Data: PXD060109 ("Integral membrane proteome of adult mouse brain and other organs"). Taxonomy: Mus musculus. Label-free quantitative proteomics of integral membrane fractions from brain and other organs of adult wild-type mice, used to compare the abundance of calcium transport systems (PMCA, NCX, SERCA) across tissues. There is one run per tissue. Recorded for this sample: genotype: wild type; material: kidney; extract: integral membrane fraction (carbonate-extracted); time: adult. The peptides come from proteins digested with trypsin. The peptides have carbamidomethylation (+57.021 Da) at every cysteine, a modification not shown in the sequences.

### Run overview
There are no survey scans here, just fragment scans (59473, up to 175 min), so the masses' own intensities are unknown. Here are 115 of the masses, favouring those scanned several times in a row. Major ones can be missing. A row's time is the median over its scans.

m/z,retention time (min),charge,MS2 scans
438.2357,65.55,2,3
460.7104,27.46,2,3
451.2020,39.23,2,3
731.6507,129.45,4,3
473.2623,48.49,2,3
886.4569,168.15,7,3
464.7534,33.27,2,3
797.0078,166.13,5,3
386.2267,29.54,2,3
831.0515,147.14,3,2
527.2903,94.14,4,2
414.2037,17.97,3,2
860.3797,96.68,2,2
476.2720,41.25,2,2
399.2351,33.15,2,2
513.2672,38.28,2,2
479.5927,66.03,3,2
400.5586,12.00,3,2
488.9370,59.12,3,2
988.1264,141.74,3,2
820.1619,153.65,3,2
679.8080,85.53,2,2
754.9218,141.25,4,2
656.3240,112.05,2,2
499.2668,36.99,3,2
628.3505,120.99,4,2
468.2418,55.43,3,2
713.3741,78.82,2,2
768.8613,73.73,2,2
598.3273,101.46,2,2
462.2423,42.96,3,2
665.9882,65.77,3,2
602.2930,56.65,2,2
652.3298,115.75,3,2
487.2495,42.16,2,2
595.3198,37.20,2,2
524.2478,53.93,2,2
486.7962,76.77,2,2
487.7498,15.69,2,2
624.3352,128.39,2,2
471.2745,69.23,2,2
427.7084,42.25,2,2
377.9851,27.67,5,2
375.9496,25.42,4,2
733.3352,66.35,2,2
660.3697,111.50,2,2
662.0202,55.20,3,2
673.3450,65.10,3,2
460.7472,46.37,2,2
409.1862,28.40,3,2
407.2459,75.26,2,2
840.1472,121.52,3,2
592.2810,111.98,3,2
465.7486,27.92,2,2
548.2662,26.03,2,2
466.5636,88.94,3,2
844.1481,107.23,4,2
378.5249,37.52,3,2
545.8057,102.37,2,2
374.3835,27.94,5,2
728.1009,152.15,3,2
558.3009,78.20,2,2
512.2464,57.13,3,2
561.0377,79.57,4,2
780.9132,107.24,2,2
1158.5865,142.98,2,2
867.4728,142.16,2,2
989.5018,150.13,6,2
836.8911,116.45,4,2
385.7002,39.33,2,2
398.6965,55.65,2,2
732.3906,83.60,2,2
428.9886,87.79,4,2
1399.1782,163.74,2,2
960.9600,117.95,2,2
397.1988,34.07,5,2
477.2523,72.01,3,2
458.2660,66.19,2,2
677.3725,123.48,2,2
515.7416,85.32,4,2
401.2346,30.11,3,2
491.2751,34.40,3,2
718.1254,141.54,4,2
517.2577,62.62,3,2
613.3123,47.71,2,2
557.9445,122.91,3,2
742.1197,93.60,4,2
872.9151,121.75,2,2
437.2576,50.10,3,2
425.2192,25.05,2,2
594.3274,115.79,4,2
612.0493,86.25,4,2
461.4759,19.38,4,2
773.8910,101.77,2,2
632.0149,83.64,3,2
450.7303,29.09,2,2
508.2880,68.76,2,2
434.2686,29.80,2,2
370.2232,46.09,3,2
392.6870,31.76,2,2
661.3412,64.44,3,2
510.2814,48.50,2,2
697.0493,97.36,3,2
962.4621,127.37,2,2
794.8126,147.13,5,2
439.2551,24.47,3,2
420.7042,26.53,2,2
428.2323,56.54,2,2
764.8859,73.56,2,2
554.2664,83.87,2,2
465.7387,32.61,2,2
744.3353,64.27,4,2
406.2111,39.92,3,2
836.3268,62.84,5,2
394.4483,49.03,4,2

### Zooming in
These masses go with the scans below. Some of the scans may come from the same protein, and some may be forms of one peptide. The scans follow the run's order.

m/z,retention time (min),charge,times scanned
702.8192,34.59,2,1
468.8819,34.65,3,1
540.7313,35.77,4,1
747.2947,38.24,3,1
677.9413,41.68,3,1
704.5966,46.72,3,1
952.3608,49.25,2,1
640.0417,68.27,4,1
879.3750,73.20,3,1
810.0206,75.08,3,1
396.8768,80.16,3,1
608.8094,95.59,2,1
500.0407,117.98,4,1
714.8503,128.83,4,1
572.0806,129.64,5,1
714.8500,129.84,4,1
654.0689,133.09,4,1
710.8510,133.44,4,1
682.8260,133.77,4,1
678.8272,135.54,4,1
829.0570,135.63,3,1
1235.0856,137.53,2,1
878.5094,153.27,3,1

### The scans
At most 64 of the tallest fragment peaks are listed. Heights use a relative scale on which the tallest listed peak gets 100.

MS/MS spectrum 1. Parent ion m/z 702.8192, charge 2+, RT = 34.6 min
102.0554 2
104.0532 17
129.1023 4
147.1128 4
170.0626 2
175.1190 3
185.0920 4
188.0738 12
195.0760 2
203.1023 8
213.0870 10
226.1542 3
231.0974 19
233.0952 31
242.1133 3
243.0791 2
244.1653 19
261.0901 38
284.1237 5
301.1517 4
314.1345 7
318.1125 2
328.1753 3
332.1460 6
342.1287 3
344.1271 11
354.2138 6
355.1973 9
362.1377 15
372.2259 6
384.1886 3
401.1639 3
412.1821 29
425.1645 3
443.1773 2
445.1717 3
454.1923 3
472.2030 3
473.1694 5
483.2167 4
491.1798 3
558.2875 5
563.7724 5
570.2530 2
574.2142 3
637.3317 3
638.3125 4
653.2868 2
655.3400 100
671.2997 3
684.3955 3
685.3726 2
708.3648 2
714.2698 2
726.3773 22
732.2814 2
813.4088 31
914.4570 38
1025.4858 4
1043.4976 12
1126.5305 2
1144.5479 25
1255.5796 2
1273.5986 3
Assignments: 102.0554 [immonium E], 104.0532 [immonium M], 129.1023 [y1-H2O], 147.1128 [y1], 203.1023 [internal-ET-CO], 213.0870 [internal-ET-H2O], 226.1542 [y2-H2O], 231.0974 [internal-ET], 233.0952 [a2], 243.0791 [b2-H2O], 244.1653 [y2], 261.0901 [b2], 284.1237 [internal-PGE], 314.1345 [internal-TET-H2O], 328.1753 [y6²⁺], 332.1460 [internal-TET], 344.1271 [b3-H2O], 354.2138 [y3-H2O], 355.1973 [y3-NH3], 362.1377 [b3], 372.2259 [y3], 412.1821 [internal-PGEQ], 473.1694 [b4-H2O], 491.1798 [b4], 558.2875 [y5], 563.7724 [y11-H2O²⁺], 574.2142 [b5-H2O], 637.3317 [y6-H2O], 638.3125 [y6-NH3], 655.3400 [y6], 708.3648 [y7-H2O], 726.3773 [y7], 732.2814 [b7-H2O], 813.4088 [y8], 914.4570 [y9], 1025.4858 [y10-H2O], 1043.4976 [y10], 1126.5305 [y11-H2O], 1144.5479 [y11], 1255.5796 [y12-H2O], 1273.5986 [y12]
Best candidate: METETSAPGEQPK, probability 0.99
Source protein: Electrogenic sodium bicarbonate cotransporter 1 (Slc4a4, O88343)

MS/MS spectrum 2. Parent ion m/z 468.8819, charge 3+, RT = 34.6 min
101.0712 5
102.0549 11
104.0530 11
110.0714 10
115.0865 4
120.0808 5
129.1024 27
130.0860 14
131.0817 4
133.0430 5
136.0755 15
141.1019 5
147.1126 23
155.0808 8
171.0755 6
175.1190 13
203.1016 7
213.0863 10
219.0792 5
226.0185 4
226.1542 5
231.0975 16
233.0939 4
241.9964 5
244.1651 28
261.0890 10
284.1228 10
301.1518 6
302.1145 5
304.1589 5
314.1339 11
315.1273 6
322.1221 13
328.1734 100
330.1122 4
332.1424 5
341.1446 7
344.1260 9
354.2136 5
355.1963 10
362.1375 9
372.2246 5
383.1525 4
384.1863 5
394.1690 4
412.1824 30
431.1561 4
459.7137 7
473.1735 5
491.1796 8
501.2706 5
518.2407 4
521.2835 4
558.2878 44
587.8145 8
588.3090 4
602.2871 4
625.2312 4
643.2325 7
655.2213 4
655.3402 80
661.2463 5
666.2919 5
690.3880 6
The same neutral mass as scan 1, at another charge and at about the same time. Shared peaks include scan 1's b3, b4, y1, y2, y3, y5, y6 and y6²⁺.
Assignments: 101.0712 [immonium Q], 102.0549 [immonium E], 104.0530 [immonium M], 129.1024 [y1-H2O], 130.0860 [y1-NH3], 147.1126 [y1], 155.0808 [internal-PG], 203.1016 [internal-ET-CO], 213.0863 [internal-ET-H2O], 226.1542 [y2-H2O], 231.0975 [internal-ET], 233.0939 [a2], 244.1651 [y2], 261.0890 [b2], 284.1228 [internal-PGE], 314.1339 [internal-TET-H2O], 315.1273 [internal-GEQ], 328.1734 [y6²⁺], 332.1424 [internal-TET], 344.1260 [b3-H2O], 354.2136 [y3-H2O], 355.1963 [y3-NH3], 362.1375 [b3], 372.2246 [y3], 412.1824 [internal-PGEQ], 473.1735 [b4-H2O], 491.1796 [b4], 501.2706 [y4], 558.2878 [y5], 655.3402 [y6], 661.2463 [b6-H2O]
Best candidate: METETSAPGEQPK, probability 0.99
Source protein: Electrogenic sodium bicarbonate cotransporter 1 (Slc4a4, O88343)

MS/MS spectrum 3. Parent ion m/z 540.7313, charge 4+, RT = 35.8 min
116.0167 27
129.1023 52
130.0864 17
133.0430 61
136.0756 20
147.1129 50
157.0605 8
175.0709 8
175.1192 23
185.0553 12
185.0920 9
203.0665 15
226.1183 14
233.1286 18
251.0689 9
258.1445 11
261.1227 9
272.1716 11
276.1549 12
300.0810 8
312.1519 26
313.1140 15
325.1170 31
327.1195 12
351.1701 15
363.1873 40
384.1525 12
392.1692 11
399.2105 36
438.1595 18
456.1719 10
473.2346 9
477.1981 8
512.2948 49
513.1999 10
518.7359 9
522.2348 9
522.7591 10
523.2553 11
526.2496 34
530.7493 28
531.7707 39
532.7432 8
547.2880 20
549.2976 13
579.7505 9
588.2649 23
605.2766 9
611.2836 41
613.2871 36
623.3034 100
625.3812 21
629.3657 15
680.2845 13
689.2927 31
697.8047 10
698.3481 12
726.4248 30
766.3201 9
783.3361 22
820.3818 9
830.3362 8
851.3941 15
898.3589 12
Assignments: 129.1023 [b2²⁺], 130.0864 [y1-NH3], 133.0430 [immonium C(cam)], 136.0756 [immonium Y], 147.1129 [y1], 175.0709 [internal-DS-CO], 185.0553 [internal-DS-H2O], 203.0665 [internal-DS], 233.1286 [internal-PY-CO], 258.1445 [y2-H2O], 261.1227 [internal-PY], 276.1549 [y2], 312.1519 [y5²⁺], 363.1873 [y3], 392.1692 [y6²⁺], 473.2346 [b9²⁺], 477.1981 [internal-PYSE], 522.2348 [b10-NH3²⁺], 526.2496 [y4], 530.7493 [b10²⁺], 579.7505 [b11-NH3²⁺], 588.2649 [b11²⁺], 623.3034 [y5], 629.3657 [b6], 680.2845 [b13-H2O²⁺], 689.2927 [b13²⁺], 783.3361 [y6], 898.3589 [y7]
Best candidate: KKGSLDSDNDDSDCPYSEK, probability 0.99
Source protein: Electrogenic sodium bicarbonate cotransporter 1 (Slc4a4, O88343)

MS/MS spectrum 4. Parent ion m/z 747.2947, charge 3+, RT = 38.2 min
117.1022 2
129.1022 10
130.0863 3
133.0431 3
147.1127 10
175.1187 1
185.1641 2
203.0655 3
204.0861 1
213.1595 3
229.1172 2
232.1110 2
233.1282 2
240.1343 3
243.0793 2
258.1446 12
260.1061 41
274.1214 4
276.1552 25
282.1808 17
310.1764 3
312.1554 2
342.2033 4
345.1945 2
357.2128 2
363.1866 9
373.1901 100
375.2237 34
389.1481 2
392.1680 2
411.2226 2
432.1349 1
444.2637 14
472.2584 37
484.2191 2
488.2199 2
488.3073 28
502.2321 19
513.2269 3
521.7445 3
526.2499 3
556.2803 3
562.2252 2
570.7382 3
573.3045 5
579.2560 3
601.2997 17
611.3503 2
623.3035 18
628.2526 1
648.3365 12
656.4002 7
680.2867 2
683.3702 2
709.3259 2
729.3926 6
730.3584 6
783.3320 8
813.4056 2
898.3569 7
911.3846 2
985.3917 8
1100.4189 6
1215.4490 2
Relative to scan 3, this peptide measures about 79.97 Da heavier. The peaks in common include scan 3's y2, y3, y4, y5, y5²⁺, y6, y6²⁺ and y7. Moved by the same mass, divided by the ion's charge: scan 3's b6 to 709.3259, b10²⁺ to 570.7382.
Assignments: 129.1022 [b2²⁺], 130.0863 [y1-NH3], 133.0431 [immonium C(cam)], 147.1127 [y1], 258.1446 [y2-H2O], 276.1552 [y2], 312.1554 [y5²⁺], 363.1866 [y3], 392.1680 [y6²⁺], 432.1349 [internal-DSDN], 521.7445 [b10-H3PO4²⁺], 526.2499 [y4], 570.7382 [b10²⁺], 579.2560 [b11-H3PO4²⁺], 611.3503 [b6-H3PO4], 623.3035 [y5], 680.2867 [b13-H3PO4²⁺], 709.3259 [b6], 783.3320 [y6], 813.4056 [b8-H3PO4], 898.3569 [y7], 911.3846 [b8], 985.3917 [y8], 1100.4189 [y9], 1215.4490 [y10]
Best candidate: KKGS(ph)LDSDNDDSDCPYSEK, probability 0.90
Source protein: Electrogenic sodium bicarbonate cotransporter 1 (Slc4a4, O88343)

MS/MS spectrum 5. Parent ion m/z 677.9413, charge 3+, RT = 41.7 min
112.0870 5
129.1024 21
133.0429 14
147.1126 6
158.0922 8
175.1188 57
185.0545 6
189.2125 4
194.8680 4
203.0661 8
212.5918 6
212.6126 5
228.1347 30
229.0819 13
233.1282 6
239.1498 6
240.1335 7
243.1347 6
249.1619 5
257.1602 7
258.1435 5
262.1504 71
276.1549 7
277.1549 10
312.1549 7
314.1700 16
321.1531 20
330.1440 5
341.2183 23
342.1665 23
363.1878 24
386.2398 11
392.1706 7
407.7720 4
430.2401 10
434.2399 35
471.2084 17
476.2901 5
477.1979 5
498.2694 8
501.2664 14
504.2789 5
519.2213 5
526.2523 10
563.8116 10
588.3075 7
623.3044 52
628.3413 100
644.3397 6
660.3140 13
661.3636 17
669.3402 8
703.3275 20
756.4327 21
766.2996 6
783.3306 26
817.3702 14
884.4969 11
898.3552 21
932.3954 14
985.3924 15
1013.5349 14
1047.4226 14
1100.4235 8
Compared with scan 3, the neutral mass is about 128.09 Da lighter. The peaks in common include scan 3's y2, y3, y4, y5, y5²⁺, y6, y6²⁺ and y7. Shifted by that mass: that scan's b6 to 501.2664 (b5 here).
Assignments: 129.1024 [y1-H2O], 133.0429 [immonium C(cam)], 147.1126 [y1], 258.1435 [y2-H2O], 276.1549 [y2], 312.1549 [y5²⁺], 363.1878 [y3], 386.2398 [b4], 392.1706 [y6²⁺], 477.1979 [internal-PYSE], 501.2664 [b5], 526.2523 [y4], 623.3044 [y5], 703.3275 [b7], 766.2996 [y6-NH3], 783.3306 [y6], 817.3702 [b8], 898.3552 [y7], 932.3954 [b9], 985.3924 [y8], 1047.4226 [b10], 1100.4235 [y9]
Best candidate: KGSLDSDNDDSDCPYSEK, probability 0.99
Source protein: Electrogenic sodium bicarbonate cotransporter 1 (Slc4a4, O88343)

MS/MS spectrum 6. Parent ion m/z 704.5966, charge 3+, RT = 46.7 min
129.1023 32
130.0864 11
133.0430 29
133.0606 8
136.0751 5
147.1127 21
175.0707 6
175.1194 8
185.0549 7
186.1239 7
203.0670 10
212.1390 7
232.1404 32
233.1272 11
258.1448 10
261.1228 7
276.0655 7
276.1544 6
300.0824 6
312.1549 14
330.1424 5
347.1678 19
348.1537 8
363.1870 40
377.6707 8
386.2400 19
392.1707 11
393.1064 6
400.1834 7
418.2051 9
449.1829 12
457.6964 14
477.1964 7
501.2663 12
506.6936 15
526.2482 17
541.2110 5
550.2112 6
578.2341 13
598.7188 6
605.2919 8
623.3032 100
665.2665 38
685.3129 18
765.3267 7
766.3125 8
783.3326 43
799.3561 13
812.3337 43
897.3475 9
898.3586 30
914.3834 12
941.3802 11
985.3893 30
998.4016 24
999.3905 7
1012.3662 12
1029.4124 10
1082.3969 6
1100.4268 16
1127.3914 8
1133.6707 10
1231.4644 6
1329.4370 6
Against scan 5, the neutral mass is about 79.97 Da heavier. Shared peaks include that scan's y4, y5, y5²⁺, y6, y6²⁺, y7, y8 and y9. Shifted by that mass: scan 5's b9 to 1012.3662, b10 to 1127.3914.
Assignments: 129.1023 [y1-H2O], 130.0864 [y1-NH3], 133.0430 [immonium C(cam)], 136.0751 [immonium Y], 147.1127 [y1], 175.0707 [internal-DS-CO], 185.0549 [internal-DS-H2O], 186.1239 [b2], 203.0670 [internal-DS], 233.1272 [internal-PY-CO], 258.1448 [y2-H2O], 261.1228 [internal-PY], 276.0655 [internal-DC], 276.1544 [y2], 312.1549 [y5²⁺], 330.1424 [internal-PYS-H2O], 348.1537 [internal-PYS], 363.1870 [y3], 386.2400 [b4], 392.1707 [y6²⁺], 400.1834 [b8-H3PO4²⁺], 457.6964 [b9-H3PO4²⁺], 477.1964 [internal-PYSE], 501.2663 [b5], 526.2482 [y4], 605.2919 [y5-H2O], 623.3032 [y5], 685.3129 [b7-H3PO4], 765.3267 [y6-H2O], 766.3125 [y6-NH3], 783.3326 [y6], 799.3561 [b8-H3PO4], 898.3586 [y7], 914.3834 [b9-H3PO4], 985.3893 [y8], 1012.3662 [b9], 1029.4124 [b10-H3PO4], 1082.3969 [y9-H2O], 1100.4268 [y9], 1127.3914 [b10], 1231.4644 [b12-H3PO4], 1329.4370 [b12]
Best candidate: KGSLDS(ph)DNDDSDCPYSEK, probability 0.98
Source protein: Electrogenic sodium bicarbonate cotransporter 1 (Slc4a4, O88343)

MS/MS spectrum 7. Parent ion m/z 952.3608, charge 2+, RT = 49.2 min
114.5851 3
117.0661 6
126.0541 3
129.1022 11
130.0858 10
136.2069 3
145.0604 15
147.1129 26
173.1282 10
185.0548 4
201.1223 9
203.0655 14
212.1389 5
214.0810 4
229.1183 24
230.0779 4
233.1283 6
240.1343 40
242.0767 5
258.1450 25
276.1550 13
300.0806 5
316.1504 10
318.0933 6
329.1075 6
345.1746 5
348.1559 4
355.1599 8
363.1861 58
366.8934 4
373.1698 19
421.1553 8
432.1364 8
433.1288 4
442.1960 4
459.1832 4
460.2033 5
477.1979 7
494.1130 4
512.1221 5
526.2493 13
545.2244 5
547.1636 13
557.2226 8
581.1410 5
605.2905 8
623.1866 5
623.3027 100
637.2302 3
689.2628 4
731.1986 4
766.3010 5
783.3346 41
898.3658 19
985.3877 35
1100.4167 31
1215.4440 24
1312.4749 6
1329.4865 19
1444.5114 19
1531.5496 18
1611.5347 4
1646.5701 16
Compared with scan 5, this peptide measures about 128.10 Da lighter. The peaks in common include that scan's y2, y3, y4, y5, y6, y7, y8 and y9. Moved by the same mass: scan 5's b4 to 258.1450 (b3 here), b5 to 373.1698 (b4 here).
Assignments: 117.0661 [a2], 129.1022 [y1-H2O], 130.0858 [y1-NH3], 145.0604 [b2], 147.1129 [y1], 173.1282 [internal-SL-CO], 185.0548 [internal-DS-H2O], 201.1223 [internal-SL], 203.0655 [internal-DS], 229.1183 [internal-LD], 230.0779 [internal-DN], 240.1343 [b3-H2O], 258.1450 [b3], 276.1550 [y2], 300.0806 [internal-DSD-H2O], 316.1504 [internal-SLD], 318.0933 [internal-DSD], 345.1746 [y3-H2O], 348.1559 [internal-PYS], 355.1599 [b4-H2O], 363.1861 [y3], 373.1698 [b4], 421.1553 [internal-CPY], 432.1364 [internal-DSDN], 442.1960 [b5-H2O], 460.2033 [b5], 477.1979 [internal-PYSE], 526.2493 [y4], 557.2226 [b6-H2O], 605.2905 [y5-H2O], 623.3027 [y5], 766.3010 [y6-NH3], 783.3346 [y6], 898.3658 [y7], 985.3877 [y8], 1100.4167 [y9], 1215.4440 [y10], 1329.4865 [y11], 1444.5114 [y12], 1531.5496 [y13], 1611.5347 [b15-NH3], 1646.5701 [y14]
Best candidate: GSLDSDNDDSDCPYSEK, probability 0.99
Source protein: Electrogenic sodium bicarbonate cotransporter 1 (Slc4a4, O88343)

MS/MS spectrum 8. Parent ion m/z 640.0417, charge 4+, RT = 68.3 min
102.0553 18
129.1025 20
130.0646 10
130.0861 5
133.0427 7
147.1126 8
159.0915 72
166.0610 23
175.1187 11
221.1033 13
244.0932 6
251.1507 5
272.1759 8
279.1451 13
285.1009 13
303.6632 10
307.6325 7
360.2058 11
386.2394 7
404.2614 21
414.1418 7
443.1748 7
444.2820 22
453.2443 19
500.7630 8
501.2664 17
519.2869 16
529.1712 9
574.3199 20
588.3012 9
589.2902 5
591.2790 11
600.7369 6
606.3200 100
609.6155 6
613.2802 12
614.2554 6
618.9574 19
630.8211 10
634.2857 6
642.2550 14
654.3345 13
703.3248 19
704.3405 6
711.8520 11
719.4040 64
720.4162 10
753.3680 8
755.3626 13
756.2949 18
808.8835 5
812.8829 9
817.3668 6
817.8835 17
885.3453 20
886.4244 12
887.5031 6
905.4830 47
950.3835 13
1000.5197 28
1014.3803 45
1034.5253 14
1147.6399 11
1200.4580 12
Assignments: 102.0553 [immonium E], 129.1025 [y1-H2O], 130.0861 [y1-NH3], 133.0427 [immonium C(cam)], 147.1126 [y1], 272.1759 [y5²⁺], 386.2394 [b4], 444.2820 [y4], 501.2664 [b5], 574.3199 [y10²⁺], 588.3012 [b6], 654.3345 [y11²⁺], 703.3248 [b7], 711.8520 [y12²⁺], 755.3626 [y13²⁺], 812.8829 [y14²⁺], 817.3668 [b8], 1147.6399 [y10]
Best candidate: KGSLDSDNDDSDCPYSEKVPSIK as its M+1 isotope, probability 0.99
Source protein: Electrogenic sodium bicarbonate cotransporter 1 (Slc4a4, O88343)

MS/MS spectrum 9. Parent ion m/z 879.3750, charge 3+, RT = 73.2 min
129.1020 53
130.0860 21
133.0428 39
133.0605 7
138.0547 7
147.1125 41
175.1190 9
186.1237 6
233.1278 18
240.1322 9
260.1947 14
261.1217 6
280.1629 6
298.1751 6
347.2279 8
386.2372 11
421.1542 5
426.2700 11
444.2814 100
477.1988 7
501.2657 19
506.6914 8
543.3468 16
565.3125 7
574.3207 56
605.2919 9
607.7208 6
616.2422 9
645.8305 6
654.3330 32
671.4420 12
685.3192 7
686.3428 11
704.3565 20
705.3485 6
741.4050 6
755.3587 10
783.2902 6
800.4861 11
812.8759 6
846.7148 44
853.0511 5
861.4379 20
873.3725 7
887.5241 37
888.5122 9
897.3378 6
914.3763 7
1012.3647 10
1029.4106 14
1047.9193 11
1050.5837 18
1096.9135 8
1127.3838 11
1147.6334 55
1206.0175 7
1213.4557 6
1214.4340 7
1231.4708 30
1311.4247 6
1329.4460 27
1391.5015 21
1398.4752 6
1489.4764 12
Compared with scan 6, this peptide measures about 524.34 Da heavier. Recurring here: scan 6's b2, b4, b5, b9, b10, b12 and y1. Shifted by that mass, divided by the ion's charge: that scan's y2 to 800.4861 (y7 here), y3 to 887.5241 (y8 here), y4 to 1050.5837 (y9 here), y5 to 1147.6334 (y10 here), y5²⁺ to 574.3207 (y10²⁺ here).
Assignments: 129.1020 [y1-H2O], 130.0860 [y1-NH3], 133.0428 [immonium C(cam)], 147.1125 [y1], 186.1237 [b2], 233.1278 [internal-PY-CO], 260.1947 [y2], 261.1217 [internal-PY], 280.1629 [internal-PSI-H2O], 298.1751 [internal-PSI], 347.2279 [y3], 386.2372 [b4], 421.1542 [internal-CPY], 426.2700 [y4-H2O], 444.2814 [y4], 477.1988 [internal-PYSE], 501.2657 [b5], 506.6914 [b9²⁺], 543.3468 [y5], 565.3125 [y10-H2O²⁺], 574.3207 [y10²⁺], 605.2919 [internal-PYSEK], 607.7208 [b11²⁺], 616.2422 [b12-H3PO4²⁺], 645.8305 [y11-NH3²⁺], 654.3330 [y11²⁺], 671.4420 [y6], 685.3192 [b7-H3PO4], 704.3565 [internal-PYSEKV], 755.3587 [y13²⁺], 783.2902 [b7], 800.4861 [y7], 812.8759 [y14²⁺], 846.7148 [precursor-H3PO4³⁺], 873.3725 [precursor-H2O³⁺], 887.5241 [y8], 897.3378 [b8], 914.3763 [b9-H3PO4], 1012.3647 [b9], 1029.4106 [b10-H3PO4], 1047.9193 [b19-H3PO4²⁺], 1050.5837 [y9], 1096.9135 [b19²⁺], 1127.3838 [b10], 1147.6334 [y10], 1214.4340 [b11], 1231.4708 [b12-H3PO4], 1311.4247 [b12-H2O], 1329.4460 [b12], 1391.5015 [b13-H3PO4], 1489.4764 [b13]
Best candidate: KGSLDS(ph)DNDDSDCPYSEKVPSIK, probability 0.98
Source protein: Electrogenic sodium bicarbonate cotransporter 1 (Slc4a4, O88343)

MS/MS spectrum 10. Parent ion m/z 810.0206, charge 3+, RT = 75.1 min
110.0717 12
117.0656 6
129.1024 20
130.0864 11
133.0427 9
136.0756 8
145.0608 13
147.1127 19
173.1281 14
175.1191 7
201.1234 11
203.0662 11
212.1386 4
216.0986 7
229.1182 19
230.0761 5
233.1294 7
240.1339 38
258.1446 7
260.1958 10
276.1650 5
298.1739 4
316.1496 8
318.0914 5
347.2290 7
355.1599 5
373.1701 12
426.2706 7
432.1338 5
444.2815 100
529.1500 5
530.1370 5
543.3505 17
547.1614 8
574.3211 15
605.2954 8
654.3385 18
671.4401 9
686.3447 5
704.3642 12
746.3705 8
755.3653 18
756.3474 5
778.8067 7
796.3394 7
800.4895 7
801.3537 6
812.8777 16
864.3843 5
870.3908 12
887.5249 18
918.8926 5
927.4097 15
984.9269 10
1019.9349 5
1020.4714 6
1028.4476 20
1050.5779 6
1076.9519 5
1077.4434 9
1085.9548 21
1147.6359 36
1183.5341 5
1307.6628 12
Compared with scan 7, this peptide measures about 524.33 Da heavier. Shared peaks include scan 7's b2, b3, b4 and y1. Moved by the same mass: scan 7's y2 to 800.4895 (y7 here), y3 to 887.5249 (y8 here), y4 to 1050.5779 (y9 here), y5 to 1147.6359 (y10 here), y6 to 1307.6628 (y11 here).
Assignments: 117.0656 [a2], 129.1024 [y1-H2O], 130.0864 [y1-NH3], 133.0427 [immonium C(cam)], 136.0756 [immonium Y], 145.0608 [b2], 147.1127 [y1], 173.1281 [internal-SL-CO], 201.1234 [internal-SL], 203.0662 [internal-DS], 229.1182 [internal-LD], 230.0761 [internal-DN], 240.1339 [b3-H2O], 258.1446 [b3], 260.1958 [y2], 298.1739 [internal-PSI], 316.1496 [internal-SLD], 318.0914 [internal-DSD], 347.2290 [y3], 355.1599 [b4-H2O], 373.1701 [b4], 426.2706 [y4-H2O], 432.1338 [internal-DSDN], 444.2815 [y4], 543.3505 [y5], 574.3211 [y10²⁺], 605.2954 [internal-PYSEK], 654.3385 [y11²⁺], 671.4401 [y6], 704.3642 [internal-PYSEKV], 755.3653 [y13²⁺], 800.4895 [y7], 812.8777 [y14²⁺], 870.3908 [y15²⁺], 887.5249 [y8], 918.8926 [y16-NH3²⁺], 927.4097 [y16²⁺], 984.9269 [y17²⁺], 1019.9349 [y18-NH3²⁺], 1028.4476 [y18²⁺], 1050.5779 [y9], 1076.9519 [y19-H2O²⁺], 1077.4434 [y19-NH3²⁺], 1085.9548 [y19²⁺], 1147.6359 [y10], 1307.6628 [y11]
Best candidate: GSLDSDNDDSDCPYSEKVPSIK, probability 0.99
Source protein: Electrogenic sodium bicarbonate cotransporter 1 (Slc4a4, O88343)

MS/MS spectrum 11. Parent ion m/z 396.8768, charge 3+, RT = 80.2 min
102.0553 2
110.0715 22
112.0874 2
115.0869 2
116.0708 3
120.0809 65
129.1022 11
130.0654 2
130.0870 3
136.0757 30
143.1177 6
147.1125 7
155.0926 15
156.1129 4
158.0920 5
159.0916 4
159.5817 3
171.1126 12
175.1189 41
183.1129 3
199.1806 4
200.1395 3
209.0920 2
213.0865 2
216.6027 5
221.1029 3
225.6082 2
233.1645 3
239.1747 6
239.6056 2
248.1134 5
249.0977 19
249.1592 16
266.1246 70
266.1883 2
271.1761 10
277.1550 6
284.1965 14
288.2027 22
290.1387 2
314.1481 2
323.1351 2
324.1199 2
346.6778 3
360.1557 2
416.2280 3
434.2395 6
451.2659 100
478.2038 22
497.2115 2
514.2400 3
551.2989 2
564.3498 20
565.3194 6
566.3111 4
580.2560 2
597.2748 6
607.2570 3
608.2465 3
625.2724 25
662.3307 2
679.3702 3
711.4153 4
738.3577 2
Assignments: 110.0715 [immonium H], 112.0874 [immonium R-NH3], 120.0809 [immonium F], 136.0757 [immonium Y], 158.0920 [y1-NH3], 175.1189 [y1], 213.0865 [internal-PD], 239.6056 [b4²⁺], 248.1134 [b2-H2O], 249.0977 [b2-NH3], 249.1592 [internal-IY-CO], 266.1246 [b2], 271.1761 [y2-NH3], 277.1550 [internal-IY], 288.2027 [y2], 360.1557 [internal-PDF], 434.2395 [y3-NH3], 451.2659 [y3], 478.2038 [b4], 564.3498 [y4], 597.2748 [a5], 607.2570 [b5-H2O], 608.2465 [b5-NH3], 625.2724 [b5], 711.4153 [y5], 738.3577 [b6]
Best candidate: HQPDFIYLR, probability 0.99
Source protein: Electrogenic sodium bicarbonate cotransporter 1 (Slc4a4, O88343) (or a close relative)

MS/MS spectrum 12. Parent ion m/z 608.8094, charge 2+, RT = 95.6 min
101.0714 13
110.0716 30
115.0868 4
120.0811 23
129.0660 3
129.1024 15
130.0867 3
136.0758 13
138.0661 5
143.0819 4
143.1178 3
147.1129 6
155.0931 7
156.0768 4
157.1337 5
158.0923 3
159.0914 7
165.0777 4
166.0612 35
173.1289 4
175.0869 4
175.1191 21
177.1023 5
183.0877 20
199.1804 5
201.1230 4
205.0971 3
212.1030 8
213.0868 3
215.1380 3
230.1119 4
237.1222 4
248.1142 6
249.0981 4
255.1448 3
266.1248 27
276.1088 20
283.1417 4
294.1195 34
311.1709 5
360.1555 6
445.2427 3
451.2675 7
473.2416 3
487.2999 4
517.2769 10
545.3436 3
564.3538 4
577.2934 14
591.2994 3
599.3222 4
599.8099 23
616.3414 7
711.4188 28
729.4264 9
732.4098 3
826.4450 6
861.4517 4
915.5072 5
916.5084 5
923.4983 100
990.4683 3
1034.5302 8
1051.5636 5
Compared with scan 11, the neutral mass is about 28.00 Da heavier. Shared peaks include scan 11's y1, y3, y4 and y5. Shifted by that mass: scan 11's b2 to 294.1195.
Assignments: 101.0714 [immonium Q], 110.0716 [immonium H], 120.0811 [immonium F], 136.0758 [immonium Y], 138.0661 [a1], 158.0923 [y1-NH3], 166.0612 [b1], 175.1191 [y1], 213.0868 [internal-PD], 266.1248 [a2], 276.1088 [b2-H2O], 294.1195 [b2], 360.1555 [internal-PDF], 451.2675 [y3], 473.2416 [internal-PDFI], 517.2769 [y8-H2O²⁺], 564.3538 [y4], 599.8099 [precursor-H2O²⁺], 711.4188 [y5], 826.4450 [y6], 923.4983 [y7], 1034.5302 [y8-NH3], 1051.5636 [y8]
Best candidate: (fo)-HQPDFIYLR, probability 0.90
Source protein: Electrogenic sodium bicarbonate cotransporter 1 (Slc4a4, O88343) (or a close relative)

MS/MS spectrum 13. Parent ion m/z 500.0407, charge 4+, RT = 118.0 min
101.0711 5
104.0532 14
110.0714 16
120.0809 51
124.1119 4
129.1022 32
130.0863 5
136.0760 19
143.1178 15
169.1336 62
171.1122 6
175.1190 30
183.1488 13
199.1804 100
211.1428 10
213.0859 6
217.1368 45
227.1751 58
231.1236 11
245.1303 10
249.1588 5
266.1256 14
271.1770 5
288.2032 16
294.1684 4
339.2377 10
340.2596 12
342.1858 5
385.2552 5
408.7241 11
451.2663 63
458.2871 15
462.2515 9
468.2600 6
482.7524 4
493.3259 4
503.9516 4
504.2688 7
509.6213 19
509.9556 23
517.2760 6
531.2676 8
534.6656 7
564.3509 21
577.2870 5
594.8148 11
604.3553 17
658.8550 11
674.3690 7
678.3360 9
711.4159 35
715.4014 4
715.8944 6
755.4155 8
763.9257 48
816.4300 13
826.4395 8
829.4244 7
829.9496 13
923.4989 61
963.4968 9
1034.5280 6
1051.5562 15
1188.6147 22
Compared with scan 11, this peptide measures about 808.53 Da heavier. Shared peaks include scan 11's y1, y2, y3, y4 and y5.
Assignments: 101.0711 [immonium Q], 104.0532 [immonium M], 110.0714 [immonium H], 120.0809 [immonium F], 136.0760 [immonium Y], 175.1190 [y1], 183.1488 [internal-PL-CO], 199.1804 [a2], 211.1428 [internal-PL], 213.0859 [internal-PD], 217.1368 [internal-LM-CO], 227.1751 [b2], 245.1303 [internal-LM], 266.1256 [internal-HQ], 271.1770 [y2-NH3], 288.2032 [y2], 339.2377 [internal-PLK], 340.2596 [b3], 342.1858 [internal-LMP], 451.2663 [y3], 462.2515 [y7²⁺], 509.6213 [y12³⁺], 509.9556 [y12³⁺ isotope], 517.2760 [y8-H2O²⁺], 564.3509 [y4], 594.8148 [y9²⁺], 604.3553 [internal-PLKHQ], 658.8550 [y10²⁺], 711.4159 [y5], 715.4014 [y11²⁺], 755.4155 [y12-NH3²⁺], 763.9257 [y12²⁺], 826.4395 [y6], 923.4989 [y7], 1034.5280 [y8-NH3], 1051.5562 [y8], 1188.6147 [y9]
Best candidate: LLLMPLKHQPDFIYLR, probability 0.99
Source protein: Electrogenic sodium bicarbonate cotransporter 1 (Slc4a4, O88343)

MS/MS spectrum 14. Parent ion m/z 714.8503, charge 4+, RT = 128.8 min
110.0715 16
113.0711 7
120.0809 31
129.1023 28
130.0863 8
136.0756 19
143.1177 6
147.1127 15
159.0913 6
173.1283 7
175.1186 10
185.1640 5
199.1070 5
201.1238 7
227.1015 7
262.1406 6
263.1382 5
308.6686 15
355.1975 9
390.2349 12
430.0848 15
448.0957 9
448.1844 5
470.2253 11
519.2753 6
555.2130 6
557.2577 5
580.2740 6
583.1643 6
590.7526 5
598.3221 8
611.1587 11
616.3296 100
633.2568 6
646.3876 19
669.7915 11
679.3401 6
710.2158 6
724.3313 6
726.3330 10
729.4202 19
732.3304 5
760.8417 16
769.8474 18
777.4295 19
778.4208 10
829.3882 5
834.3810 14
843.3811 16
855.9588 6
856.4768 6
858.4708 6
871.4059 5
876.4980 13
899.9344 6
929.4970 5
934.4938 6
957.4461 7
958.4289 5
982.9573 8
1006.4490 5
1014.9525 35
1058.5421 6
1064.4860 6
Assignments: 110.0715 [immonium H], 120.0809 [immonium F], 129.1023 [y1-H2O], 130.0863 [y1-NH3], 136.0756 [immonium Y], 147.1127 [y1], 173.1283 [internal-LS-CO], 199.1070 [internal-PE-CO], 201.1238 [internal-LS], 227.1015 [internal-PE], 262.1406 [y2], 308.6686 [y5²⁺], 355.1975 [internal-PEK], 390.2349 [y3], 448.1844 [b4], 470.2253 [internal-PEKD], 519.2753 [y4], 598.3221 [y5-H2O], 616.3296 [y5], 669.7915 [b11²⁺], 724.3313 [b6], 726.3330 [b12²⁺], 729.4202 [y6], 760.8417 [b13-H2O²⁺], 769.8474 [b13²⁺], 834.3810 [b14-H2O²⁺], 843.3811 [b14²⁺], 871.4059 [b7], 899.9344 [b15²⁺], 957.4461 [b16²⁺], 958.4289 [b8], 1006.4490 [b17-NH3²⁺], 1014.9525 [b17²⁺], 1058.5421 [y9], 1064.4860 [b18²⁺]
Best candidate: KGM(ox)DYLFSQHDLSFLDDVIPEKDK, probability 0.99
Source protein: Electrogenic sodium bicarbonate cotransporter 1 (Slc4a4, O88343)

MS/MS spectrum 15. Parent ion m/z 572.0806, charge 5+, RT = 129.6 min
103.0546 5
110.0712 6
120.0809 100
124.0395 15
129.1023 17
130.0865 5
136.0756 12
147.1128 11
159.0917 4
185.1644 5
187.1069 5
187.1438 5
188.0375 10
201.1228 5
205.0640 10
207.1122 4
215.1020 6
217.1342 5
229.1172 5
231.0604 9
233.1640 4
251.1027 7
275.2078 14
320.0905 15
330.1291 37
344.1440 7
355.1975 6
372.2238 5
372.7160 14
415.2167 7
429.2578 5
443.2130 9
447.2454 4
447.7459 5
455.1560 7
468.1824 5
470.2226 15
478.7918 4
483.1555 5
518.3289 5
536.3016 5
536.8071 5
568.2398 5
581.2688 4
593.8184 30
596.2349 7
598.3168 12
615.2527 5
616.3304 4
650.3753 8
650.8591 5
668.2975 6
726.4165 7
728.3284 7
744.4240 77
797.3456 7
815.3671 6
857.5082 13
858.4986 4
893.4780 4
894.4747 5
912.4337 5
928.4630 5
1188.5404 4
Assignments: 110.0712 [immonium H], 120.0809 [immonium F], 129.1023 [y1-H2O], 130.0865 [y1-NH3], 136.0756 [immonium Y], 147.1128 [y1], 187.1069 [y3-NH3²⁺], 201.1228 [internal-LS], 205.0640 [b2], 215.1020 [internal-DV], 229.1172 [internal-DL], 231.0604 [internal-DD], 275.2078 [y2], 320.0905 [b3], 330.1291 [internal-DDV], 344.1440 [internal-LDD], 355.1975 [internal-PEK], 372.2238 [y3-H2O], 372.7160 [y6²⁺], 429.2578 [y7²⁺], 443.2130 [internal-LDDV], 455.1560 [a4], 468.1824 [internal-SQHD], 470.2226 [internal-PEKD], 478.7918 [y8²⁺], 483.1555 [b4], 518.3289 [y4], 536.3016 [y9²⁺], 536.8071 [y9²⁺ isotope], 568.2398 [a5], 593.8184 [y10²⁺], 596.2349 [b5], 598.3168 [internal-PEKDK], 726.4165 [y6-H2O], 744.4240 [y6], 857.5082 [y7]
Best candidate: GM(ox)DYLFSQHDLSFLDDVIPEKDKK, probability 0.99
Source protein: Electrogenic sodium bicarbonate cotransporter 1 (Slc4a4, O88343)

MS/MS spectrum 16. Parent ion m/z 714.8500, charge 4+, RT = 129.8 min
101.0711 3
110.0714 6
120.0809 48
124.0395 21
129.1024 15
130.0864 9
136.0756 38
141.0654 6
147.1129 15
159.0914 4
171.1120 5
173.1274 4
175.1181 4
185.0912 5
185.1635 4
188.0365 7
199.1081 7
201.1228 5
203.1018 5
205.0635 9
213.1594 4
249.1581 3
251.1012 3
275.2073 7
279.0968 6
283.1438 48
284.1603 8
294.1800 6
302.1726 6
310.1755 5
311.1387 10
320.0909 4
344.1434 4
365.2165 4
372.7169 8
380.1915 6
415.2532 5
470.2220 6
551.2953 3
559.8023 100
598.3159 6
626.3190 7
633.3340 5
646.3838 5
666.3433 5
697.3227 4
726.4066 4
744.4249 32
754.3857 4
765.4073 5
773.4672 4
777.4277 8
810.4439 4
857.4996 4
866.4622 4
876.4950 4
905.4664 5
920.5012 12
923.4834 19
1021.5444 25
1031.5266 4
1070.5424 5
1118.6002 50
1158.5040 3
The same neutral mass as scan 15, at another charge and at about the same time. The peaks in common include that scan's b2, b3, y1, y2, y6 and y6²⁺.
Assignments: 101.0711 [immonium Q], 110.0714 [immonium H], 120.0809 [immonium F], 129.1024 [y1-H2O], 130.0864 [y1-NH3], 136.0756 [immonium Y], 141.0654 [b2-CH4SO], 147.1129 [y1], 205.0635 [b2], 275.2073 [y2], 320.0909 [b3], 344.1434 [internal-LDD], 372.7169 [y6²⁺], 470.2220 [internal-PEKD], 598.3159 [internal-PEKDK], 726.4066 [y6-H2O], 744.4249 [y6], 754.3857 [y19³⁺]
Best candidate: GM(ox)DYLFSQHDLSFLDDVIPEKDKK, probability 0.90
Source protein: Electrogenic sodium bicarbonate cotransporter 1 (Slc4a4, O88343)
Looks chimeric with: TTVLLADMNDFGTVNEIYK, charge 3, m/z 715.36; its peaks: 203.1018 [b2], 302.1726 [b3], 310.1755 [y2], 415.2532 [b4], 666.3433 [y5], 866.4622 [y7], 923.4834 [y8]

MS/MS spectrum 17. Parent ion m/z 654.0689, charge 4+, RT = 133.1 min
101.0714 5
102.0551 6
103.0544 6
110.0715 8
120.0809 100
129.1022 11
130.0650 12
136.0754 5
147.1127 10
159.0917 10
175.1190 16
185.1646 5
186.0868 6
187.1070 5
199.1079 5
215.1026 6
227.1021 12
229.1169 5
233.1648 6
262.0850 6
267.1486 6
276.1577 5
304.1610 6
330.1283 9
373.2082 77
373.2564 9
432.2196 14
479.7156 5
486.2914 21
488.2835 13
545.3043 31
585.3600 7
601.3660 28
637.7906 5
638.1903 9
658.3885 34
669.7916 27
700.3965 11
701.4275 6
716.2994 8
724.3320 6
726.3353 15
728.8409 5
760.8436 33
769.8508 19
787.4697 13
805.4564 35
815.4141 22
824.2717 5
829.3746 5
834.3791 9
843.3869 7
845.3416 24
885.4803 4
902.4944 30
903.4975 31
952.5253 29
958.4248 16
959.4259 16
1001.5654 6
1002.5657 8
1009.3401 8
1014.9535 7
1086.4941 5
Relative to scan 14, this peptide measures about 243.13 Da lighter. Shared peaks include scan 14's b6, b8, b11²⁺, b12²⁺, b13²⁺, b14²⁺, b17²⁺ and y1. Shifted by that mass, divided by the ion's charge: that scan's y4 to 276.1577 (y2 here), y5 to 373.2082 (y3 here), y5²⁺ to 187.1070 (y3²⁺ here), y6 to 486.2914 (y4 here), y9 to 815.4141 (y7 here).
Assignments: 101.0714 [immonium Q], 102.0551 [immonium E], 110.0715 [immonium H], 120.0809 [immonium F], 129.1022 [y1-H2O], 136.0754 [immonium Y], 147.1127 [y1], 187.1070 [y3²⁺], 199.1079 [internal-PE-CO], 215.1026 [internal-DV], 227.1021 [internal-PE], 229.1169 [internal-DL], 276.1577 [y2], 330.1283 [internal-DDV], 373.2082 [y3], 479.7156 [b8²⁺], 486.2914 [y4], 585.3600 [y5], 669.7916 [b11²⁺], 724.3320 [b6], 726.3353 [b12²⁺], 760.8436 [b13-H2O²⁺], 769.8508 [b13²⁺], 815.4141 [y7], 834.3791 [b14-H2O²⁺], 843.3869 [b14²⁺], 958.4248 [b8], 959.4259 [b8 isotope], 1014.9535 [b17²⁺], 1086.4941 [b9]
Best candidate: KGM(ox)DYLFSQHDLSFLDDVIPEK, probability 0.99
Source protein: Electrogenic sodium bicarbonate cotransporter 1 (Slc4a4, O88343)
Looks chimeric with: TCCTDWGQFFLIQER, charge 3, m/z 654.29; its peaks: 175.1190 [y1], 262.0850 [b2], 304.1610 [y2], 432.2196 [y3], 545.3043 [y4], 638.1903 [b5], 658.3885 [y5], 805.4564 [y6], 824.2717 [b6], 952.5253 [y7]

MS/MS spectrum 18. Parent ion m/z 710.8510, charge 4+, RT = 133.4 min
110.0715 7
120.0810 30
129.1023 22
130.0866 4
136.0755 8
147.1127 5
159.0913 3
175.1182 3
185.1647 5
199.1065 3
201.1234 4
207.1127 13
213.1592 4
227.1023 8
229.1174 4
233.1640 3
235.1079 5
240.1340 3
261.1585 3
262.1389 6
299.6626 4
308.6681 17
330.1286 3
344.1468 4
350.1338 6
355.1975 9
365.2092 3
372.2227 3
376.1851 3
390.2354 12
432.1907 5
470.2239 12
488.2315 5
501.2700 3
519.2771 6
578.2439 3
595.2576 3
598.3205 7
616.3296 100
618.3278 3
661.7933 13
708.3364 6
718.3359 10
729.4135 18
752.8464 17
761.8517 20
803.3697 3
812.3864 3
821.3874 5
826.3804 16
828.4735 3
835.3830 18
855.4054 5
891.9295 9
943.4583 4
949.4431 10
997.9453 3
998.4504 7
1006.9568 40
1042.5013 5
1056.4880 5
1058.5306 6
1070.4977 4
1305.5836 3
Against scan 14, the neutral mass is about 16.00 Da lighter. Shared peaks include scan 14's y1, y2, y3, y4, y5, y5²⁺, y6 and y9. Moved by the same mass, divided by the ion's charge: scan 14's b4 to 432.1907, b6 to 708.3364, b7 to 855.4054, b11²⁺ to 661.7933, b12²⁺ to 718.3359.
Assignments: 110.0715 [immonium H], 120.0810 [immonium F], 129.1023 [y1-H2O], 130.0866 [y1-NH3], 136.0755 [immonium Y], 147.1127 [y1], 185.1647 [internal-VI-CO], 199.1065 [internal-PE-CO], 201.1234 [internal-LS], 207.1127 [internal-FS-CO], 213.1592 [internal-VI], 227.1023 [internal-PE], 229.1174 [internal-DL], 233.1640 [internal-LF-CO], 235.1079 [internal-FS], 261.1585 [internal-LF], 262.1389 [y2], 299.6626 [y5-H2O²⁺], 308.6681 [y5²⁺], 330.1286 [internal-DDV], 344.1468 [internal-LDD], 355.1975 [internal-PEK], 365.2092 [y6²⁺], 372.2227 [y3-H2O], 376.1851 [internal-FLD], 390.2354 [y3], 432.1907 [b4], 470.2239 [internal-PEKD], 501.2700 [y4-H2O], 519.2771 [y4], 595.2576 [b5], 598.3205 [y5-H2O], 616.3296 [y5], 661.7933 [b11²⁺], 708.3364 [b6], 718.3359 [b12²⁺], 729.4135 [y6], 752.8464 [b13-H2O²⁺], 761.8517 [b13²⁺], 826.3804 [b14-H2O²⁺], 828.4735 [y7], 835.3830 [b14²⁺], 855.4054 [b7], 891.9295 [b15²⁺], 949.4431 [b16²⁺], 997.9453 [b17-H2O²⁺], 998.4504 [b17-NH3²⁺], 1006.9568 [b17²⁺], 1042.5013 [a9], 1056.4880 [b18²⁺], 1058.5306 [y9], 1070.4977 [b9]
Best candidate: KGMDYLFSQHDLSFLDDVIPEKDK, probability 0.99
Source protein: Electrogenic sodium bicarbonate cotransporter 1 (Slc4a4, O88343)

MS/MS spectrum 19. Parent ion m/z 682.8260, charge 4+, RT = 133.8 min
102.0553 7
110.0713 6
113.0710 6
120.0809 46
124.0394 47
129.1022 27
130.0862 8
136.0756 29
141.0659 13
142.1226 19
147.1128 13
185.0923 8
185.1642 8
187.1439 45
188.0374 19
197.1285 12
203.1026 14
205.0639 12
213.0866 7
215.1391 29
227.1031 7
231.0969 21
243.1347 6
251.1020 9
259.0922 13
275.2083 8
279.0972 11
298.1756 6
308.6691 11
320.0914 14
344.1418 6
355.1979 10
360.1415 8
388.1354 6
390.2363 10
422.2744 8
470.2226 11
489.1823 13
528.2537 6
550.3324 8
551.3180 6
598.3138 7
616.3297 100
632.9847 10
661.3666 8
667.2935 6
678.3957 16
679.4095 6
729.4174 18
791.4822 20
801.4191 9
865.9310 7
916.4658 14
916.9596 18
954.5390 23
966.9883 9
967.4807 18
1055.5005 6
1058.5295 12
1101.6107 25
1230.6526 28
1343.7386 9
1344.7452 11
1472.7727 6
Against scan 15, the neutral mass is about 128.09 Da lighter. The peaks in common include that scan's b2, b3 and y1. Moved by the same mass, divided by the ion's charge: that scan's y4 to 390.2363 (y3 here), y6 to 616.3297 (y5 here), y6²⁺ to 308.6691 (y5²⁺ here), y7 to 729.4174 (y6 here).
Assignments: 102.0553 [immonium E], 110.0713 [immonium H], 120.0809 [immonium F], 129.1022 [y1-H2O], 130.0862 [y1-NH3], 136.0756 [immonium Y], 141.0659 [b2-CH4SO], 147.1128 [y1], 205.0639 [b2], 308.6691 [y5²⁺], 320.0914 [b3], 355.1979 [internal-PEK], 390.2363 [y3], 470.2226 [internal-PEKD], 598.3138 [y5-H2O], 616.3297 [y5], 729.4174 [y6], 1058.5295 [y9]
Best candidate: GM(ox)DYLFSQHDLSFLDDVIPEKDK, probability 0.90
Source protein: Electrogenic sodium bicarbonate cotransporter 1 (Slc4a4, O88343)
Looks chimeric with: ITTEEEIEFYIQQFKK, charge 3, m/z 682.69; its peaks: 215.1391 [b2], 275.2083 [y2], 422.2744 [y3], 550.3324 [y4], 678.3957 [y5], 791.4822 [y6], 954.5390 [y7], 1101.6107 [y8], 1230.6526 [y9], 1343.7386 [y10], 1472.7727 [y11]

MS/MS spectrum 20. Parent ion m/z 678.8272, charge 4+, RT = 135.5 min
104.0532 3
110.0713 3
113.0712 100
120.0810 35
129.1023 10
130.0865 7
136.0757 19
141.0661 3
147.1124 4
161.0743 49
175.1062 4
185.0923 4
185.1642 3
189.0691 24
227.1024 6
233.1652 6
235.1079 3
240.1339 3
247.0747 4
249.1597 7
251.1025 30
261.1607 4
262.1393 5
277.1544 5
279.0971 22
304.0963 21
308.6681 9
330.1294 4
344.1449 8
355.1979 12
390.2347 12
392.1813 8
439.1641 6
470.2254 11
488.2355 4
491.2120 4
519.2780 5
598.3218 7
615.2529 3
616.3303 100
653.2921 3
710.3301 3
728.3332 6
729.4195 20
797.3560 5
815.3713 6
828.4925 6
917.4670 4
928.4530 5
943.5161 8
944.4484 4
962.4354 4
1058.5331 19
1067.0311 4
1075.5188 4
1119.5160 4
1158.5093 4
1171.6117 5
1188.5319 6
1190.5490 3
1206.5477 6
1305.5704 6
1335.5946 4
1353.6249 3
Compared with scan 19, the neutral mass is about 16.00 Da lighter. The peaks in common include that scan's y1, y3, y5, y5²⁺, y6 and y9. Shifted by that mass: that scan's b2 to 189.0691, b3 to 304.0963.
Assignments: 104.0532 [immonium M], 110.0713 [immonium H], 120.0810 [immonium F], 129.1023 [y1-H2O], 130.0865 [y1-NH3], 136.0757 [immonium Y], 147.1124 [y1], 161.0743 [a2], 189.0691 [b2], 227.1024 [internal-PE], 233.1652 [internal-LF-CO], 235.1079 [internal-FS], 247.0747 [internal-MD], 249.1597 [internal-YL-CO], 251.1025 [internal-DY-CO], 261.1607 [internal-LF], 262.1393 [y2], 277.1544 [internal-YL], 279.0971 [internal-DY], 304.0963 [b3], 308.6681 [y5²⁺], 330.1294 [internal-DDV], 344.1449 [internal-LDD], 355.1979 [internal-PEK], 390.2347 [y3], 392.1813 [internal-DYL], 470.2254 [internal-PEKD], 491.2120 [internal-FLDD], 519.2780 [y4], 598.3218 [y5-H2O], 616.3303 [y5], 729.4195 [y6], 828.4925 [y7], 943.5161 [y8], 1058.5331 [y9], 1067.0311 [y18²⁺], 1171.6117 [y10]
Best candidate: GMDYLFSQHDLSFLDDVIPEKDK, probability 0.99
Source protein: Electrogenic sodium bicarbonate cotransporter 1 (Slc4a4, O88343)

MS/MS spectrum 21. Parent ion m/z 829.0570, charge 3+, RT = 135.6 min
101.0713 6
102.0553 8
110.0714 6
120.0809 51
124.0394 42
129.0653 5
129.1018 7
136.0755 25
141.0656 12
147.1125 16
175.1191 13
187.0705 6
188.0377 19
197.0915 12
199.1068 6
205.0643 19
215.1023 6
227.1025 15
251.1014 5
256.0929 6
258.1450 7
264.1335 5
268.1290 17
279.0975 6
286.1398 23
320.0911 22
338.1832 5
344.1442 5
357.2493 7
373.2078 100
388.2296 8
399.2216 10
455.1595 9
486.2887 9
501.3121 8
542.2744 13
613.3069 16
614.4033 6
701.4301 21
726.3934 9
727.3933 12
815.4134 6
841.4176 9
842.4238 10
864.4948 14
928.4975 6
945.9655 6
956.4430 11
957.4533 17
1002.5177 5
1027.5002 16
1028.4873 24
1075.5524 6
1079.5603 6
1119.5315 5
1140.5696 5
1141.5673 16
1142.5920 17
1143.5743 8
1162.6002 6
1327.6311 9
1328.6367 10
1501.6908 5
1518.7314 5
Compared with scan 17, this peptide measures about 128.10 Da lighter. The peaks in common include that scan's y1, y3, y4 and y7.
Assignments: 101.0713 [immonium Q], 102.0553 [immonium E], 110.0714 [immonium H], 120.0809 [immonium F], 129.1018 [y1-H2O], 136.0755 [immonium Y], 141.0656 [b2-CH4SO], 147.1125 [y1], 205.0643 [b2], 256.0929 [b3-CH4SO], 258.1450 [y2-H2O], 320.0911 [b3], 344.1442 [internal-LDD], 373.2078 [y3], 486.2887 [y4], 815.4134 [y7], 928.4975 [y8], 1162.6002 [y10]
Best candidate: GM(ox)DYLFSQHDLSFLDDVIPEK, probability 0.90
Source protein: Electrogenic sodium bicarbonate cotransporter 1 (Slc4a4, O88343)
Looks chimeric with: QYEMDSQFQGELADDLAGFYR, charge 3, m/z 828.37; its peaks: 175.1191 [y1], 338.1832 [y2], 542.2744 [y4], 613.3069 [y5], 726.3934 [y6], 841.4176 [y7], 956.4430 [y8], 1140.5696 [y10]

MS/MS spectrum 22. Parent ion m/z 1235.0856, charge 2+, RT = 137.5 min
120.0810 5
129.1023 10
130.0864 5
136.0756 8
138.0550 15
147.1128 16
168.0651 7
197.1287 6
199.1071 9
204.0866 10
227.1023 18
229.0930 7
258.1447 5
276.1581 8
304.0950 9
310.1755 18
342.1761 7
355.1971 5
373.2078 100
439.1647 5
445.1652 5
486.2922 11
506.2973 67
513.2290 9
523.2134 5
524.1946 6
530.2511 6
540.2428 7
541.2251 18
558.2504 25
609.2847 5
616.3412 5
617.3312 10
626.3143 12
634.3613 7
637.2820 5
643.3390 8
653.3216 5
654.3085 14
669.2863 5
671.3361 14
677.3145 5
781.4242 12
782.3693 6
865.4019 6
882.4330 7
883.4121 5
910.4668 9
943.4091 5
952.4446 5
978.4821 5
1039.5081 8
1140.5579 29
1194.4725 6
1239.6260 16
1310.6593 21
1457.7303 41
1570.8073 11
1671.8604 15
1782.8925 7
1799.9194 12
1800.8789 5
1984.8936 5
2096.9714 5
Relative to scan 21, this peptide measures about 15.99 Da lighter. Recurring here: scan 21's y1, y3 and y4. Shifted by that mass: that scan's b3 to 304.0950.
Assignments: 120.0810 [immonium F], 129.1023 [y1-H2O], 130.0864 [y1-NH3], 136.0756 [immonium Y], 147.1128 [y1], 258.1447 [y2-H2O], 276.1581 [y2], 304.0950 [b3], 355.1971 [y3-H2O], 373.2078 [y3], 486.2922 [y4], 1194.4725 [b10], 2096.9714 [b18]
Best candidate: GMDYLFSQHDLSFLDDVIPEK, probability 0.90
Source protein: Electrogenic sodium bicarbonate cotransporter 1 (Slc4a4, O88343)

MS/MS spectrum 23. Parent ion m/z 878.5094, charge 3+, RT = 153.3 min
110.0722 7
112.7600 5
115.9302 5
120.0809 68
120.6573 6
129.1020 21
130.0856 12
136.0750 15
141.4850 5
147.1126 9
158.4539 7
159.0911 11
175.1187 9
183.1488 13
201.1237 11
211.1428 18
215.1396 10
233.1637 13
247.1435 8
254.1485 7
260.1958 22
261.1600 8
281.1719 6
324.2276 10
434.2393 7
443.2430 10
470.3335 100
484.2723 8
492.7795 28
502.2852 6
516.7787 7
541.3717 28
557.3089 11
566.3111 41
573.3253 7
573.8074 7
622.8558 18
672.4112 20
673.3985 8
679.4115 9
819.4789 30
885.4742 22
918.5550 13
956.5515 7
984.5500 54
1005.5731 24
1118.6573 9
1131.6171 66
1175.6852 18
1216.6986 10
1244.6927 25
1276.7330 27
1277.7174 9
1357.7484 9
Assignments: 120.0809 [immonium F], 129.1020 [y1-H2O], 130.0856 [y1-NH3], 147.1126 [y1], 183.1488 [internal-PI-CO], 201.1237 [internal-VT], 211.1428 [internal-PI], 215.1396 [internal-TL], 233.1637 [internal-FI-CO], 247.1435 [internal-VF], 260.1958 [y2], 261.1600 [internal-FI], 324.2276 [internal-PIL], 434.2393 [b8-H2O²⁺], 443.2430 [b8²⁺], 470.3335 [y4], 492.7795 [b9²⁺], 541.3717 [y5], 557.3089 [b10-H2O²⁺], 566.3111 [b10²⁺], 622.8558 [b11²⁺], 672.4112 [y6], 819.4789 [y7], 885.4742 [b8], 918.5550 [y8], 956.5515 [a9], 984.5500 [b9], 1005.5731 [y9], 1118.6573 [y10], 1131.6171 [b10], 1175.6852 [y11], 1216.6986 [a11], 1244.6927 [b11], 1276.7330 [y12]
Best candidate: EQRVTGTLVFILTGLSVFMAPILK, probability 0.99
Source protein: Electrogenic sodium bicarbonate cotransporter 1 (Slc4a4, O88343)

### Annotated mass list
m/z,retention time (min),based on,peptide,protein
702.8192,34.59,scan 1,METETSAPGEQPK,Slc4a4
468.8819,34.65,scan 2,METETSAPGEQPK,Slc4a4
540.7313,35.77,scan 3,KKGSLDSDNDDSDCPYSEK,Slc4a4
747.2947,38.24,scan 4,KKGS(ph)LDSDNDDSDCPYSEK,Slc4a4
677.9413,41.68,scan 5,KGSLDSDNDDSDCPYSEK,Slc4a4
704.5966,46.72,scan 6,KGSLDS(ph)DNDDSDCPYSEK,Slc4a4
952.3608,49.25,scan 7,GSLDSDNDDSDCPYSEK,Slc4a4
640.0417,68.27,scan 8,KGSLDSDNDDSDCPYSEKVPSIK as its M+1 isotope,Slc4a4
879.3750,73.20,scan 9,KGSLDS(ph)DNDDSDCPYSEKVPSIK,Slc4a4
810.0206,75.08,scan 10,GSLDSDNDDSDCPYSEKVPSIK,Slc4a4
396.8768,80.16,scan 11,HQPDFIYLR,Slc4a4 (or a close relative)
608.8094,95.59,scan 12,(fo)-HQPDFIYLR,Slc4a4 (or a close relative)
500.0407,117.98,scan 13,LLLMPLKHQPDFIYLR,Slc4a4
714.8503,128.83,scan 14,KGM(ox)DYLFSQHDLSFLDDVIPEKDK,Slc4a4
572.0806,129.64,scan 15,GM(ox)DYLFSQHDLSFLDDVIPEKDKK,Slc4a4
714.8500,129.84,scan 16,GM(ox)DYLFSQHDLSFLDDVIPEKDKK,Slc4a4
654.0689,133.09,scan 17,KGM(ox)DYLFSQHDLSFLDDVIPEK,Slc4a4
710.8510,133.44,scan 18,KGMDYLFSQHDLSFLDDVIPEKDK,Slc4a4
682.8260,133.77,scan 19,GM(ox)DYLFSQHDLSFLDDVIPEKDK,Slc4a4
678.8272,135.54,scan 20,GMDYLFSQHDLSFLDDVIPEKDK,Slc4a4
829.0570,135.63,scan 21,GM(ox)DYLFSQHDLSFLDDVIPEK,Slc4a4
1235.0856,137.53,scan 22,GMDYLFSQHDLSFLDDVIPEK,Slc4a4
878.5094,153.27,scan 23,EQRVTGTLVFILTGLSVFMAPILK,Slc4a4

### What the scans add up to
- Scans 1, 2, 3, 4, 5, 6, 7, 8, 9, 10, 11, 12, 13, 14, 15, 16, 17, 18, 19, 20, 21, 22 and 23: 14 peptides of Electrogenic sodium bicarbonate cotransporter 1 (Slc4a4, O88343). These scans cover residues 857-869, 875-898, 928-943, 988-1012 and 1023-1046 of its 1079 residues. 1 of the peptides could also come from a close relative.